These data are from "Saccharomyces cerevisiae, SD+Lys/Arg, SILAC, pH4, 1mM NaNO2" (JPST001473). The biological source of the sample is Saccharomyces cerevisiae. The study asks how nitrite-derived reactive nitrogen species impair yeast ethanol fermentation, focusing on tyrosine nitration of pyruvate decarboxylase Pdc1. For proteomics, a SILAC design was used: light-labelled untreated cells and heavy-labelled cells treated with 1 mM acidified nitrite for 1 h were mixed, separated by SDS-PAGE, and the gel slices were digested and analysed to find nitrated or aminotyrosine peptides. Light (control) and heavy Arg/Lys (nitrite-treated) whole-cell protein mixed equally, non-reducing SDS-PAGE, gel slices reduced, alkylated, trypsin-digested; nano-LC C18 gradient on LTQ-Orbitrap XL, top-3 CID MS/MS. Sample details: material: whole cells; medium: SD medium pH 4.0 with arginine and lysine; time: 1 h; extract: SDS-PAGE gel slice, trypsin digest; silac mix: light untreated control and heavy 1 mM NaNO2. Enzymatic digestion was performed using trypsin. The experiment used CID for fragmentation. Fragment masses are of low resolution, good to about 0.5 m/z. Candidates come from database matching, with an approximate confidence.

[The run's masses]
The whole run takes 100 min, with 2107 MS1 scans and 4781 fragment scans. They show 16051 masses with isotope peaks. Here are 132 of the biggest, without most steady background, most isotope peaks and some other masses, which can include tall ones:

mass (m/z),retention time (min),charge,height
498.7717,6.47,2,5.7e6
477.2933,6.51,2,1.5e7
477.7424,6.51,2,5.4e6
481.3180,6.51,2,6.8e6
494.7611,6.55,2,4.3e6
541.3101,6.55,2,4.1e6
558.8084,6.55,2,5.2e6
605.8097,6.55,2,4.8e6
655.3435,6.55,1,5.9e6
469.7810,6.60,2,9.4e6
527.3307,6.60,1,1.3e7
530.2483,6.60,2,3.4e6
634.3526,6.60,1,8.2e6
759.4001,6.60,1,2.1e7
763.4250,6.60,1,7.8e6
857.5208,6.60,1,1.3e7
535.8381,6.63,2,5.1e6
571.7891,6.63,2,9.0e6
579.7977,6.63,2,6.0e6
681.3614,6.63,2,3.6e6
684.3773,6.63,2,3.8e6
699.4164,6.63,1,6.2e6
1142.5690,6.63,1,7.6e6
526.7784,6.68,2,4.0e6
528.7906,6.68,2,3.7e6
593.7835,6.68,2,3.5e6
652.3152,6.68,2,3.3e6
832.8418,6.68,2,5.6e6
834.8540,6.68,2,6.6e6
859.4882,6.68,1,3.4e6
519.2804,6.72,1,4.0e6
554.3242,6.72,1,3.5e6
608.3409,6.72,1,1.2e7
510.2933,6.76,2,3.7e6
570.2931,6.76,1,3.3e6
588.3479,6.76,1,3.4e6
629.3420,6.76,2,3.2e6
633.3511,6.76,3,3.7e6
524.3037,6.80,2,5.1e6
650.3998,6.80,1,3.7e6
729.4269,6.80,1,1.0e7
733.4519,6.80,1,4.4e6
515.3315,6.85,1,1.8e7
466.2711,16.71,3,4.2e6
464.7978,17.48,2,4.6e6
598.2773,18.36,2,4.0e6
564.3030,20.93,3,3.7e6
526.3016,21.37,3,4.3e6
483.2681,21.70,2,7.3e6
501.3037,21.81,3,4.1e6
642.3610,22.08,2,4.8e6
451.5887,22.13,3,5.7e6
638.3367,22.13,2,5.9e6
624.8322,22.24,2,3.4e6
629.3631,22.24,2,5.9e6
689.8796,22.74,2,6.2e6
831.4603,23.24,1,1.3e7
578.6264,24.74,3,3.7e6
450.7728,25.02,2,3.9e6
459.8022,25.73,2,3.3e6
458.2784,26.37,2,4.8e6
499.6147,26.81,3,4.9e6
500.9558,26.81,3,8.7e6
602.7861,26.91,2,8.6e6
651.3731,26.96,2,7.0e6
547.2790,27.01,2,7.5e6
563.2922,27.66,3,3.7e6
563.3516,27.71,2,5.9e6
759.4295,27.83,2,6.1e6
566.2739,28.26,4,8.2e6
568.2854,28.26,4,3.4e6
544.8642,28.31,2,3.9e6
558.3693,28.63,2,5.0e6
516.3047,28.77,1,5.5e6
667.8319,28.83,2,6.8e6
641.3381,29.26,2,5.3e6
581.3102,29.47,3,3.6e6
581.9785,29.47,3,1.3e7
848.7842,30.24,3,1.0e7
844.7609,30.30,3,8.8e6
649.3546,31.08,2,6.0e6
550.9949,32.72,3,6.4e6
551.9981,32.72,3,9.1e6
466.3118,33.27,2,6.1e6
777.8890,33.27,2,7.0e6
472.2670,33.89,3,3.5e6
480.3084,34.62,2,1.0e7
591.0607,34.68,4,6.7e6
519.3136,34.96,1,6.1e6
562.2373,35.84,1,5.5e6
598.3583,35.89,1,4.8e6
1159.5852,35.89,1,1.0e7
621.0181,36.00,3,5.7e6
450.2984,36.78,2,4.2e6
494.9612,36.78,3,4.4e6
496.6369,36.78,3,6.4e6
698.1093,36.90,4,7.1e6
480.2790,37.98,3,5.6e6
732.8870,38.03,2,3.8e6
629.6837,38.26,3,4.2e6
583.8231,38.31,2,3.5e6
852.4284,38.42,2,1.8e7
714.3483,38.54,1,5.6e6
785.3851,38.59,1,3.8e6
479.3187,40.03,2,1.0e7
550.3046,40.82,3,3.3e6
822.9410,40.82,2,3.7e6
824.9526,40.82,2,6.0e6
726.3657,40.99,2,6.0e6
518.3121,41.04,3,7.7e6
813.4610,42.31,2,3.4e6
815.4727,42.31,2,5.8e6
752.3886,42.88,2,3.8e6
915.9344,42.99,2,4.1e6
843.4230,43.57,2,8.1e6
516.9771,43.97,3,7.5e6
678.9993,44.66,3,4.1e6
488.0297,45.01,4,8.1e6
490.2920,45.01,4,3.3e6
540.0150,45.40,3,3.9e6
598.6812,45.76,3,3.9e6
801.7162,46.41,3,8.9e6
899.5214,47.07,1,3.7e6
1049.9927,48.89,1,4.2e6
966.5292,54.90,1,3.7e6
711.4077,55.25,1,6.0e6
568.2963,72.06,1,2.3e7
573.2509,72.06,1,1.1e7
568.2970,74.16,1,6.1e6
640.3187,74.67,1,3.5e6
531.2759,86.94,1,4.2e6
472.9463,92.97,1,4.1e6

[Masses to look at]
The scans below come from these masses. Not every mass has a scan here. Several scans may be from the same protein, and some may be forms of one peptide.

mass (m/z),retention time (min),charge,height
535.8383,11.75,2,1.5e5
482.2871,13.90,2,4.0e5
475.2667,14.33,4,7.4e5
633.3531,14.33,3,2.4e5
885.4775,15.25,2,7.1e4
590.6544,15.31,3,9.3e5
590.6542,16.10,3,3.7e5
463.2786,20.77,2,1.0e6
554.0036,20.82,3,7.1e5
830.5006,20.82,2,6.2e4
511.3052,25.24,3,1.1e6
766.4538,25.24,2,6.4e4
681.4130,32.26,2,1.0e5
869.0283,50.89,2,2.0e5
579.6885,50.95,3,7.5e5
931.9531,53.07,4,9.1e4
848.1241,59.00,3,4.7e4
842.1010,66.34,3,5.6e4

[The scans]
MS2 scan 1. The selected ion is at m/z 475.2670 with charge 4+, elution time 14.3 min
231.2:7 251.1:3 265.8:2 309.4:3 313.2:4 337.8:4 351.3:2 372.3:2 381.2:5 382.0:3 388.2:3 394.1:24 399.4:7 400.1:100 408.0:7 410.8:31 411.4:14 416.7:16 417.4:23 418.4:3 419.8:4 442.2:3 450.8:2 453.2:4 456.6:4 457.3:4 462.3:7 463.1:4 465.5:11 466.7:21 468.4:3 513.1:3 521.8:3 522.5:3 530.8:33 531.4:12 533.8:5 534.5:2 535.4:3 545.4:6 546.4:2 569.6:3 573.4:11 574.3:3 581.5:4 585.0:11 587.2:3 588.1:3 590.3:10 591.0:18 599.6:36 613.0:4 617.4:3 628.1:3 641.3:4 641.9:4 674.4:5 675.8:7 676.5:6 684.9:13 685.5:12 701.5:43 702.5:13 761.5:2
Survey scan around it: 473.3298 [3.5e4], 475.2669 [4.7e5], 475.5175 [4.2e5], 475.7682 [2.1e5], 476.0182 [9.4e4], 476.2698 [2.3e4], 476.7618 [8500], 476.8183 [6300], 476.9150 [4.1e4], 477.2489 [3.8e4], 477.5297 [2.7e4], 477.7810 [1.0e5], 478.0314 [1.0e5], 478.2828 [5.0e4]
Candidate peptides:
  GVRPYKHIDASGSINRK - near certain
Protein: Small ribosomal subunit protein eS19A (RPS19A, P07280) (or a close relative)
Assigned peaks:
400.1 y11^3
701.5 b6
599.6 y11^2
530.8 y10^2
417.4 y3
416.7 y8^2
684.9 b13^2
702.5 b6 13C
465.5 y9-H2O^2
573.4 b5
585.0 b16^3
674.4 y6
313.2 b3
418.4 y3 13C
617.4 y5
574.3 b5 13C
761.5 y7

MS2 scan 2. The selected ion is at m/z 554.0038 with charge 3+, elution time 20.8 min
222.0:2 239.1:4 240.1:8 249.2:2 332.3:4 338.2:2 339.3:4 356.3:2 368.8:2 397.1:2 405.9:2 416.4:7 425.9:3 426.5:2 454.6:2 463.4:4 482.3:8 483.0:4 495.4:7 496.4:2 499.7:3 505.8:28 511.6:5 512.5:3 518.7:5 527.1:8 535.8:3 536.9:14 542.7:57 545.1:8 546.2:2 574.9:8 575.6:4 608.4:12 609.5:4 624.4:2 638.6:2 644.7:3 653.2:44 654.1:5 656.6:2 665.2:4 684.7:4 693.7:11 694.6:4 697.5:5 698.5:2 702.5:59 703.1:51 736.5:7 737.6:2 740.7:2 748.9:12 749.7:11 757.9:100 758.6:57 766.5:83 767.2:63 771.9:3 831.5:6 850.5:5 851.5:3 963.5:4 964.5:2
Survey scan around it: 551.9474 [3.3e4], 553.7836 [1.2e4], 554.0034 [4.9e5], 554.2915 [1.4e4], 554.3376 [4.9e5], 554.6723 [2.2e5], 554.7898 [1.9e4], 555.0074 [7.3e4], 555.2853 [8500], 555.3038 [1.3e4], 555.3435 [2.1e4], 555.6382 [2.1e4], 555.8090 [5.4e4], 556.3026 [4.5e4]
Candidate peptides:
  KQVGVGKLNKLYGGAK - near certain
Protein: Small ribosomal subunit protein eS19A (RPS19A, P07280) (or a close relative)
Assigned peaks:
757.9 b15^2
766.5 y15^2
702.5 y14^2
653.2 y13^2
608.4 y6
748.9 b15-H2O^2 or b15-NH3^2
693.7 b13^2
482.3 y9^2
240.1 b2-NH3
527.1 b10^2
736.5 y7
850.5 y8
697.5 b7
963.5 y9
665.2 b12^2
609.5 y6 13C
332.3 y4
339.3 b3-NH3
425.9 y8^2
851.5 y8 13C
624.4 y12^2
356.3 b3
737.6 y7 13C
964.5 y9 13C
405.9 b8^2
698.5 b7 13C

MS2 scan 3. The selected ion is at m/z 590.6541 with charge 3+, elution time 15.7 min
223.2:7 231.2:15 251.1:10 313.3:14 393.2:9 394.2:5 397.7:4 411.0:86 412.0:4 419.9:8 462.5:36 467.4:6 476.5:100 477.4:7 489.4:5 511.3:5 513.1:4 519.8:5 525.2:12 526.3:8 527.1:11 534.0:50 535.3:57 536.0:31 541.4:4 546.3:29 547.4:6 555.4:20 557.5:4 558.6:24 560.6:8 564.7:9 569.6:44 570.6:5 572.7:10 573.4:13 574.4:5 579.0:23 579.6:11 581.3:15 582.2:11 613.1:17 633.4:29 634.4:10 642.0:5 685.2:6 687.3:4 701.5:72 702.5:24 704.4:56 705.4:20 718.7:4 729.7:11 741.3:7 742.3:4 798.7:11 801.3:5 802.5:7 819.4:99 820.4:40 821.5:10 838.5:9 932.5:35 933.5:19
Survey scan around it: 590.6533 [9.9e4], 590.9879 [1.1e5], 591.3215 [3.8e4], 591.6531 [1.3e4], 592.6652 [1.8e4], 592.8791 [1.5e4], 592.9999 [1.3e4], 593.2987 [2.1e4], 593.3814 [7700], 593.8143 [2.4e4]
Against scan 1, this peptide measures about 128.10 Da lighter. Shared peaks include that scan's b3, b5 and b6. Shifted by that mass, divided by the ion's charge: that scan's y5 to 489.4 (y4 here), y6 to 546.3 (y5 here), y7 to 633.4 (y6 here), y11^2 to 535.3 (y10^2 here).
Candidate peptides:
  GVRPYKHIDASGSINR - near certain
Protein: Small ribosomal subunit protein eS19A (RPS19A, P07280) (or a close relative)
Assigned peaks:
476.5 b8^2
819.4 y8
701.5 b6
535.3 y10^2
704.4 y7
534.0 b9^2
569.6 b10^2
820.4 y8 13C
932.5 y9
633.4 y6
546.3 y5
702.5 b6 13C
555.4 b5-H2O
705.4 y7 13C
933.5 y9 13C
613.1 b11^2
313.3 b3
573.4 b5
729.7 y13^2
798.7 b15^2 or y14-H2O^2
634.4 y6 13C
393.2 b4-NH3
838.5 b7
419.9 b7^2
547.4 y5 13C
489.4 y4
574.4 b5 13C
687.3 y7-NH3

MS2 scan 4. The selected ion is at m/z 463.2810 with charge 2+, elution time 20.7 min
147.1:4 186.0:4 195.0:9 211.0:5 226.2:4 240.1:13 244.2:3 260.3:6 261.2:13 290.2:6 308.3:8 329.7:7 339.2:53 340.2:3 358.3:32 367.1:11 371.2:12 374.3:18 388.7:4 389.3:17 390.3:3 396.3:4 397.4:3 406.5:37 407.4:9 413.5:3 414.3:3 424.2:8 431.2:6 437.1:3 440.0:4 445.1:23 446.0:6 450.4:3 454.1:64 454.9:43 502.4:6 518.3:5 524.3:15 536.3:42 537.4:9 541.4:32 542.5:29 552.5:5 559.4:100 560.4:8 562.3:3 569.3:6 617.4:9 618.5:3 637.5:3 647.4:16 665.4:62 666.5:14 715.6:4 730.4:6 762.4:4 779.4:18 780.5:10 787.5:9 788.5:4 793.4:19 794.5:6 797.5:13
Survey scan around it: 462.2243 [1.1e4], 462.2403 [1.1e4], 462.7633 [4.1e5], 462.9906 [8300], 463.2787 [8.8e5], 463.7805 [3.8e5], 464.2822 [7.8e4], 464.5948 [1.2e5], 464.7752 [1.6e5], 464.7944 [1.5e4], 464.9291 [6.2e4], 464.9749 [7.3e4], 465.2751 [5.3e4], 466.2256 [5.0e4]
Candidate peptides:
  (-17.03)-QVGVGKLNK - near certain
Protein: Small ribosomal subunit protein eS19A (RPS19A, P07280) (or a close relative)
Assigned peaks:
559.4 y5
454.1 parent-H2O^2
665.4 b7
358.3 y7^2
779.4 b8
374.3 y3
647.4 b7-H2O
524.3 a6
666.5 b7 13C
797.5 y8-NH3
240.1 a3
261.2 y2
367.1 b4
780.5 b8 13C
424.2 b5
560.4 y5 13C
329.7 y6^2
502.4 y4
211.0 b2
715.6 y7
147.1 y1
762.4 b8-NH3
244.2 y2-NH3

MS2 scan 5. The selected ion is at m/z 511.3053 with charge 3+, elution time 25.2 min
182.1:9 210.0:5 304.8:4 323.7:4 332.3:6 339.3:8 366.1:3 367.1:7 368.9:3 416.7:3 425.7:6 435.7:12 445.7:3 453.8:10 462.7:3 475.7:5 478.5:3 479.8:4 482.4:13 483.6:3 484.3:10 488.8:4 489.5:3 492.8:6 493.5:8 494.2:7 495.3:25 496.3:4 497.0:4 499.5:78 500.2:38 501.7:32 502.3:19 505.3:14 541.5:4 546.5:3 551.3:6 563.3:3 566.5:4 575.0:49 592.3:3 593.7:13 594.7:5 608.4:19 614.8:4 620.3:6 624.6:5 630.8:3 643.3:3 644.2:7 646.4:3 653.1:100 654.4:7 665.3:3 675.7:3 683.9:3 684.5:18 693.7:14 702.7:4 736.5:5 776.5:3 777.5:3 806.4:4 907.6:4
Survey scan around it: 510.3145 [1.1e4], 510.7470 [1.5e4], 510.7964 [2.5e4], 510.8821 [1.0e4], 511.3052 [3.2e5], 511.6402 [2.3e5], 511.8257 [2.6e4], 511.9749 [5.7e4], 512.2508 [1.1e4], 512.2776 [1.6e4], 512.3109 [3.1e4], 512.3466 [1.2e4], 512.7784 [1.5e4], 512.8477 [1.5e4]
Relative to scan 2, the neutral mass is about 128.10 Da lighter. Recurring here: scan 2's y4, y6, y7, y8^2, y9^2, y13^2 and y14^2. Shifted by that mass, divided by the ion's charge: that scan's b15^2 to 693.7 (b14^2 here).
Candidate peptides:
  QVGVGKLNKLYGGAK - near certain
Protein: Small ribosomal subunit protein eS19A (RPS19A, P07280) (or a close relative)
Assigned peaks:
653.1 y13^2
575.0 y11^2
495.3 y5
608.4 y6
684.5 b14-H2O^2
693.7 b14^2
505.3 parent-H2O^3
482.4 y9^2
435.7 y13^3
453.8 b9-H2O^2
551.3 b6-H2O
332.3 y4
425.7 y8^2
736.5 y7
702.7 y14^2
496.3 y5 13C
368.9 y7^2
546.5 y10^2

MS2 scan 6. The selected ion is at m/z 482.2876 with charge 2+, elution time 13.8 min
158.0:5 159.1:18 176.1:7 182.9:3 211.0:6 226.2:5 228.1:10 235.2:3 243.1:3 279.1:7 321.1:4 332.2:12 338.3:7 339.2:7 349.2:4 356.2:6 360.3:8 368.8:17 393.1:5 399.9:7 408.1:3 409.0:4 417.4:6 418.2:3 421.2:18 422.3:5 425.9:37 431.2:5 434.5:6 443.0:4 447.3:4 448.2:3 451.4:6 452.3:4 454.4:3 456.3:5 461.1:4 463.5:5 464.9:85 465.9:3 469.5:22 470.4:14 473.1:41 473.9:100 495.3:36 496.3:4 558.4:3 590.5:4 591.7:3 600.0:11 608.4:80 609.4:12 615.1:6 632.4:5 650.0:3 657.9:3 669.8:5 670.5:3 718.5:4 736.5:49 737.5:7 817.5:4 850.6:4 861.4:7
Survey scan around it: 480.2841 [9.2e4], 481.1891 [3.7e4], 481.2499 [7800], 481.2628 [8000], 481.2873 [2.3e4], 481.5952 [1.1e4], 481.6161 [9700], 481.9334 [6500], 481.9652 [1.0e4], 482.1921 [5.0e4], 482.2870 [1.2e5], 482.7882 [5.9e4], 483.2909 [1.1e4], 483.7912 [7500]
Against scan 5, this peptide measures about 568.33 Da lighter. Recurring here: that scan's y4, y5, y6, y7, y7^2 and y8^2.
Candidate peptides:
  LNKLYGGAK - near certain
Protein: Small ribosomal subunit protein eS19A (RPS19A, P07280) (or a close relative)
Assigned peaks:
608.4 y6
736.5 y7
473.1 parent-H2O^2
425.9 y8^2
495.3 y5
469.5 b4
368.8 y7^2
332.2 y4
609.4 y6 13C
228.1 b2
339.2 b3-NH3
338.3 b3-H2O
737.5 y7 13C
451.4 b4-H2O
356.2 b3
632.4 b5
496.3 y5 13C
850.6 y8
817.5 b8

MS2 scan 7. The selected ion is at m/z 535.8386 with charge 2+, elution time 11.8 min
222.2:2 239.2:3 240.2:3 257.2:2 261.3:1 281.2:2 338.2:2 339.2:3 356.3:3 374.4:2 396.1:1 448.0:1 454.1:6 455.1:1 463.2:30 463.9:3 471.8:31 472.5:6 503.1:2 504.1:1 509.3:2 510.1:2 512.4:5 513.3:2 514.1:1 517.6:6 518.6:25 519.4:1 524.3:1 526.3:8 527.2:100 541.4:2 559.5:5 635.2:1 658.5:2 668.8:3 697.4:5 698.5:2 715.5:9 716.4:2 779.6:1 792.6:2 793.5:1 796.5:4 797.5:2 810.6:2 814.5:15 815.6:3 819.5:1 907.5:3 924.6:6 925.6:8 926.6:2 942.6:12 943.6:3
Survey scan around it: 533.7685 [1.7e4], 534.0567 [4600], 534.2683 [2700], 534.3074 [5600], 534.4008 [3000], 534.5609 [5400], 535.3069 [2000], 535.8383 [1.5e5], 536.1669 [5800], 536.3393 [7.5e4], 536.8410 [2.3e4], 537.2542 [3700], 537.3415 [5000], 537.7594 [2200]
Relative to scan 4, the neutral mass is about 145.12 Da heavier. The peaks in common include that scan's y5 and y7. Shifted by that mass: that scan's b4 to 512.4 (b5 here), b7 to 810.6 (b8 here), b8 to 924.6 (b9 here).
Candidate peptides:
  KQVGVGKLNK - near certain
Protein: Small ribosomal subunit protein eS19A (RPS19A, P07280) (or a close relative)
Assigned peaks:
527.2 parent-H2O^2
471.8 y9^2
814.5 y8
942.6 y9
715.5 y7
925.6 y9-NH3
924.6 b9
697.4 b7
512.4 b5
559.5 y5
796.5 y8-H2O
943.6 y9 13C
815.6 y8 13C
239.2 b2-H2O
339.2 b3-NH3
907.5 b9-NH3
513.3 b5 13C
810.6 b8
716.4 y7 13C
926.6 y9-NH3 13C

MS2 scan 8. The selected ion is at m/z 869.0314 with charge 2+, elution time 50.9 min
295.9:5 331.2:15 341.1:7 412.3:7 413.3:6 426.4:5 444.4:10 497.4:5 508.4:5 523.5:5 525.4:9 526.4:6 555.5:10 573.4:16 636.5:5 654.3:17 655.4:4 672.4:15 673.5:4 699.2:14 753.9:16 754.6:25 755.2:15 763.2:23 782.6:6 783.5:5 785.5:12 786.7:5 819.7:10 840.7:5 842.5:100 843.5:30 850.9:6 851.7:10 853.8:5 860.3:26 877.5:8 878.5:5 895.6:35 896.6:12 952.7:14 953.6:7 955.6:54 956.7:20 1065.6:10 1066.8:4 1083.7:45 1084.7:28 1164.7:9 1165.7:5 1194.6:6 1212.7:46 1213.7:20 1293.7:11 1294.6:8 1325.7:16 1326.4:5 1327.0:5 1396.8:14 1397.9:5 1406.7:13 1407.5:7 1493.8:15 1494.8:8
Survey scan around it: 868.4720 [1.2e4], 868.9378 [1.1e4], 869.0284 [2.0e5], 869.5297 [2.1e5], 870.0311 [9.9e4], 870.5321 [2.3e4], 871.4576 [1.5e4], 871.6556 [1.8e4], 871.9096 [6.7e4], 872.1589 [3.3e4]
Candidate peptides:
  VLQALEKIGIVEISPK - near certain
Protein: Small ribosomal subunit protein eS19A (RPS19A, P07280) (or a close relative)
Assigned peaks:
842.5 y8
955.6 y9
1212.7 y11
1083.7 y10
895.6 b8
843.5 y8 13C
1084.7 y10 13C
860.3 parent-H2O^2
763.2 y14^2
1213.7 y11 13C
956.7 y9 13C
654.3 b6
573.4 y5
1325.7 y12
753.9 y14-H2O^2
672.4 y6
1493.8 b14
331.2 y3
952.7 b9
699.2 y13^2
1396.8 y13
785.5 y7
896.6 b8 13C
1293.7 b12
1065.6 b10
819.7 y15^2
444.4 y4
1164.7 b11
525.4 b5
1494.8 b14 13C
1294.6 b12 13C
877.5 b8-H2O
412.3 b4
953.6 b9 13C
341.1 b3
782.6 b7
1194.6 y11-H2O
497.4 a5
636.5 b6-H2O
1165.7 b11 13C
508.4 b5-NH3
1397.9 y13 13C
673.5 y6 13C

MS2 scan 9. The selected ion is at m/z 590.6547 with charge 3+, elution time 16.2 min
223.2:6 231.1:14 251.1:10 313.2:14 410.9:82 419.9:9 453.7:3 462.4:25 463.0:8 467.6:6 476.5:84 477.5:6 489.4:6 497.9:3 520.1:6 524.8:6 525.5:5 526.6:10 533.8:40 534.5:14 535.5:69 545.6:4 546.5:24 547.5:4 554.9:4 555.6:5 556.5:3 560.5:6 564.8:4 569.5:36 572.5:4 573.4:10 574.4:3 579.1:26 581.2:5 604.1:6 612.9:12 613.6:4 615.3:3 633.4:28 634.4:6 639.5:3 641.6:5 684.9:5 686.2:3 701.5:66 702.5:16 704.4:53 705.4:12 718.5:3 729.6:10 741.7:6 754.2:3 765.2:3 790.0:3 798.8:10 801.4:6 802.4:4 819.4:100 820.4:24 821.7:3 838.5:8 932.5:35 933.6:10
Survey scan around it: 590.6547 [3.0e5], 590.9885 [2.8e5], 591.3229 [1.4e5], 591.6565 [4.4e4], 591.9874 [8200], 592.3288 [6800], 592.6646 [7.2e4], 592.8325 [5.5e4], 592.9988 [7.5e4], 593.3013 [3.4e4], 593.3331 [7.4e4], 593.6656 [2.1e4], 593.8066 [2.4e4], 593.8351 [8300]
Same precursor as scan 3 and at about the same time. Shared peaks include scan 3's y4, y5, y6, y7, y8, y9, y10^2 and y13^2.
Candidate peptides:
  GVRPYKHIDASGSINR - near certain
Protein: Small ribosomal subunit protein eS19A (RPS19A, P07280) (or a close relative)
Assigned peaks:
819.4 y8
476.5 b8^2
535.5 y10^2
701.5 b6
704.4 y7
533.8 b9^2
569.5 b10^2
932.5 y9
633.4 y6
820.4 y8 13C
546.5 y5
702.5 b6 13C
313.2 b3
612.9 b11^2
705.4 y7 13C
798.8 b15^2 or y14-H2O^2
573.4 b5
729.6 y13^2
526.6 y10-H2O^2
419.9 b7^2
838.5 b7
489.4 y4
801.4 y8-H2O
634.4 y6 13C
641.6 b12^2
684.9 b13^2
547.5 y5 13C
574.4 b5 13C
615.3 y6-H2O

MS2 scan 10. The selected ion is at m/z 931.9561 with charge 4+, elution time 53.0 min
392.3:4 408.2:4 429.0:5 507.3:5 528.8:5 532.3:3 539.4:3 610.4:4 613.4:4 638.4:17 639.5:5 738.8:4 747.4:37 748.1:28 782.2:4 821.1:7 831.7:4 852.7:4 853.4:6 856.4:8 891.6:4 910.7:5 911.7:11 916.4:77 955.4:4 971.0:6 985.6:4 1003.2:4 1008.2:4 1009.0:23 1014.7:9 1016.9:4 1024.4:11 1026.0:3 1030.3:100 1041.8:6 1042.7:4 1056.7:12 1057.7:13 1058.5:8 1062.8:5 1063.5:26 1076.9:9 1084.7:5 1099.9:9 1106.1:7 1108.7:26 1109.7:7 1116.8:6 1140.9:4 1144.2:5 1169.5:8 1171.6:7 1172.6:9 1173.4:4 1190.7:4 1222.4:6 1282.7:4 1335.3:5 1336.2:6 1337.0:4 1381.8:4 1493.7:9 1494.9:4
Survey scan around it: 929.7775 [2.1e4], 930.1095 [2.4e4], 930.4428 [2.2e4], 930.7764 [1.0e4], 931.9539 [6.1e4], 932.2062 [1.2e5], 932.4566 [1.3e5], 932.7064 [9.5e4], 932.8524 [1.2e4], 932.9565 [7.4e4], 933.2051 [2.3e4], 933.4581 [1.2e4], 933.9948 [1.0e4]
Candidate peptides:
  (-17.03)-QGKLEVPGYVDIVKTSSGNEM(+15.99)PPQDAEGWFYKR - near certain
Protein: Small ribosomal subunit protein eS19A (RPS19A, P07280) (or a close relative)
Assigned peaks:
1030.3 y27^3
747.4 y12^2
1108.7 y19^2
638.4 b6
1057.7 y18^2
1172.6 y20^2
1014.7 y17^2
1493.7 y12
1169.5 b11
856.4 y6
1171.6 y9
1336.2 y23^2
971.0 y16^2
639.5 b6 13C
528.8 y8^2
1335.3 b25^2
1381.8 b13
392.3 b4-H2O
1494.9 y12 13C
1282.7 b12
613.4 y4
985.6 y7
539.4 b5

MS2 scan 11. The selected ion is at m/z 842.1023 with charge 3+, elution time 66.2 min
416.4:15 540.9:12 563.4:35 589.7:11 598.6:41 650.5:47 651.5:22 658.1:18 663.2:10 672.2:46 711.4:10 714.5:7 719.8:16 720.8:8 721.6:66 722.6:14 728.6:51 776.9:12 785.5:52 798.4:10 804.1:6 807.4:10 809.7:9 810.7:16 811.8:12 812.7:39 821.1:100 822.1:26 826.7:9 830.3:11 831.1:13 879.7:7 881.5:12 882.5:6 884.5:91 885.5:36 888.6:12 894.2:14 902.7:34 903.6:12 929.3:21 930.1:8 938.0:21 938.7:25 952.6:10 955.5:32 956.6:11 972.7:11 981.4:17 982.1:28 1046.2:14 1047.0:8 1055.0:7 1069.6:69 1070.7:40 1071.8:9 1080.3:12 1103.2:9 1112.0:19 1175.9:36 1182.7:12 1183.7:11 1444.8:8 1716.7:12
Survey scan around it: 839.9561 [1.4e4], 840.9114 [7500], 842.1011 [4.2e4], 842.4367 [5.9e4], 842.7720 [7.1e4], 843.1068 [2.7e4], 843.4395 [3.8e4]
Candidate peptides:
  PGVSVRDVAAQDFINAYASFLQR - near certain
Protein: Small ribosomal subunit protein eS19A (RPS19A, P07280)
Assigned peaks:
821.1 b16^2
884.5 y7
1069.6 y9
721.6 y6
785.5 b15^2
728.6 b14^2
650.5 y5
672.2 b13^2
598.6 b12^2
1070.7 y9 13C
885.5 y7 13C
1175.9 b22^2
563.4 y4
902.7 b17^2
955.5 y8
651.5 y5 13C
938.0 b18^2
929.3 b18-H2O^2
1112.0 b21^2
981.4 b19^2
810.7 b8
416.4 y3
1046.2 b20-H2O^2
722.6 y6 13C
881.5 b9
1182.7 y10
540.9 b11^2
956.6 y8 13C
1183.7 y10 13C
972.7 b19-H2O^2
711.4 b7
952.6 b10
1444.8 y12
1055.0 b20^2
882.5 b9 13C

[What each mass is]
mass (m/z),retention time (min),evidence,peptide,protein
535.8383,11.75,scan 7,KQVGVGKLNK,RPS19A (or a close relative)
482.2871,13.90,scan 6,LNKLYGGAK,RPS19A (or a close relative)
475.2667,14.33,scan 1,GVRPYKHIDASGSINRK,RPS19A (or a close relative)
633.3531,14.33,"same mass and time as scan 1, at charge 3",GVRPYKHIDASGSINRK,RPS19A (or a close relative)
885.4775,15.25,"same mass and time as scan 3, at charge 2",GVRPYKHIDASGSINR,RPS19A (or a close relative)
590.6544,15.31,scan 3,GVRPYKHIDASGSINR,RPS19A (or a close relative)
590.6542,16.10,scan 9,GVRPYKHIDASGSINR,RPS19A (or a close relative)
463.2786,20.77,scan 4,(-17.03)-QVGVGKLNK,RPS19A (or a close relative)
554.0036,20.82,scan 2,KQVGVGKLNKLYGGAK,RPS19A (or a close relative)
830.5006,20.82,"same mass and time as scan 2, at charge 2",KQVGVGKLNKLYGGAK,RPS19A (or a close relative)
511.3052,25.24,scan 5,QVGVGKLNKLYGGAK,RPS19A (or a close relative)
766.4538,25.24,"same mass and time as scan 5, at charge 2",QVGVGKLNKLYGGAK,RPS19A (or a close relative)
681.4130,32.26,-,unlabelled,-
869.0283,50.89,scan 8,VLQALEKIGIVEISPK,RPS19A (or a close relative)
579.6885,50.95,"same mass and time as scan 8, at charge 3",VLQALEKIGIVEISPK,RPS19A (or a close relative)
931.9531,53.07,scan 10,(-17.03)-QGKLEVPGYVDIVKTSSGNEM(+15.99)PPQDAEGWFYKR,RPS19A (or a close relative)
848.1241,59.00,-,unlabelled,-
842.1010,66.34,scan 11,PGVSVRDVAAQDFINAYASFLQR,RPS19A

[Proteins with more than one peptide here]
- Scans 1, 2, 3, 4, 5, 6, 7, 8, 9, 10 and 11: 10 peptides of Small ribosomal subunit protein eS19A (RPS19A, P07280). These scans cover residues 2-57, 69-84 and 87-119 of its 144 residues. 9 of the peptides could also come from a close relative.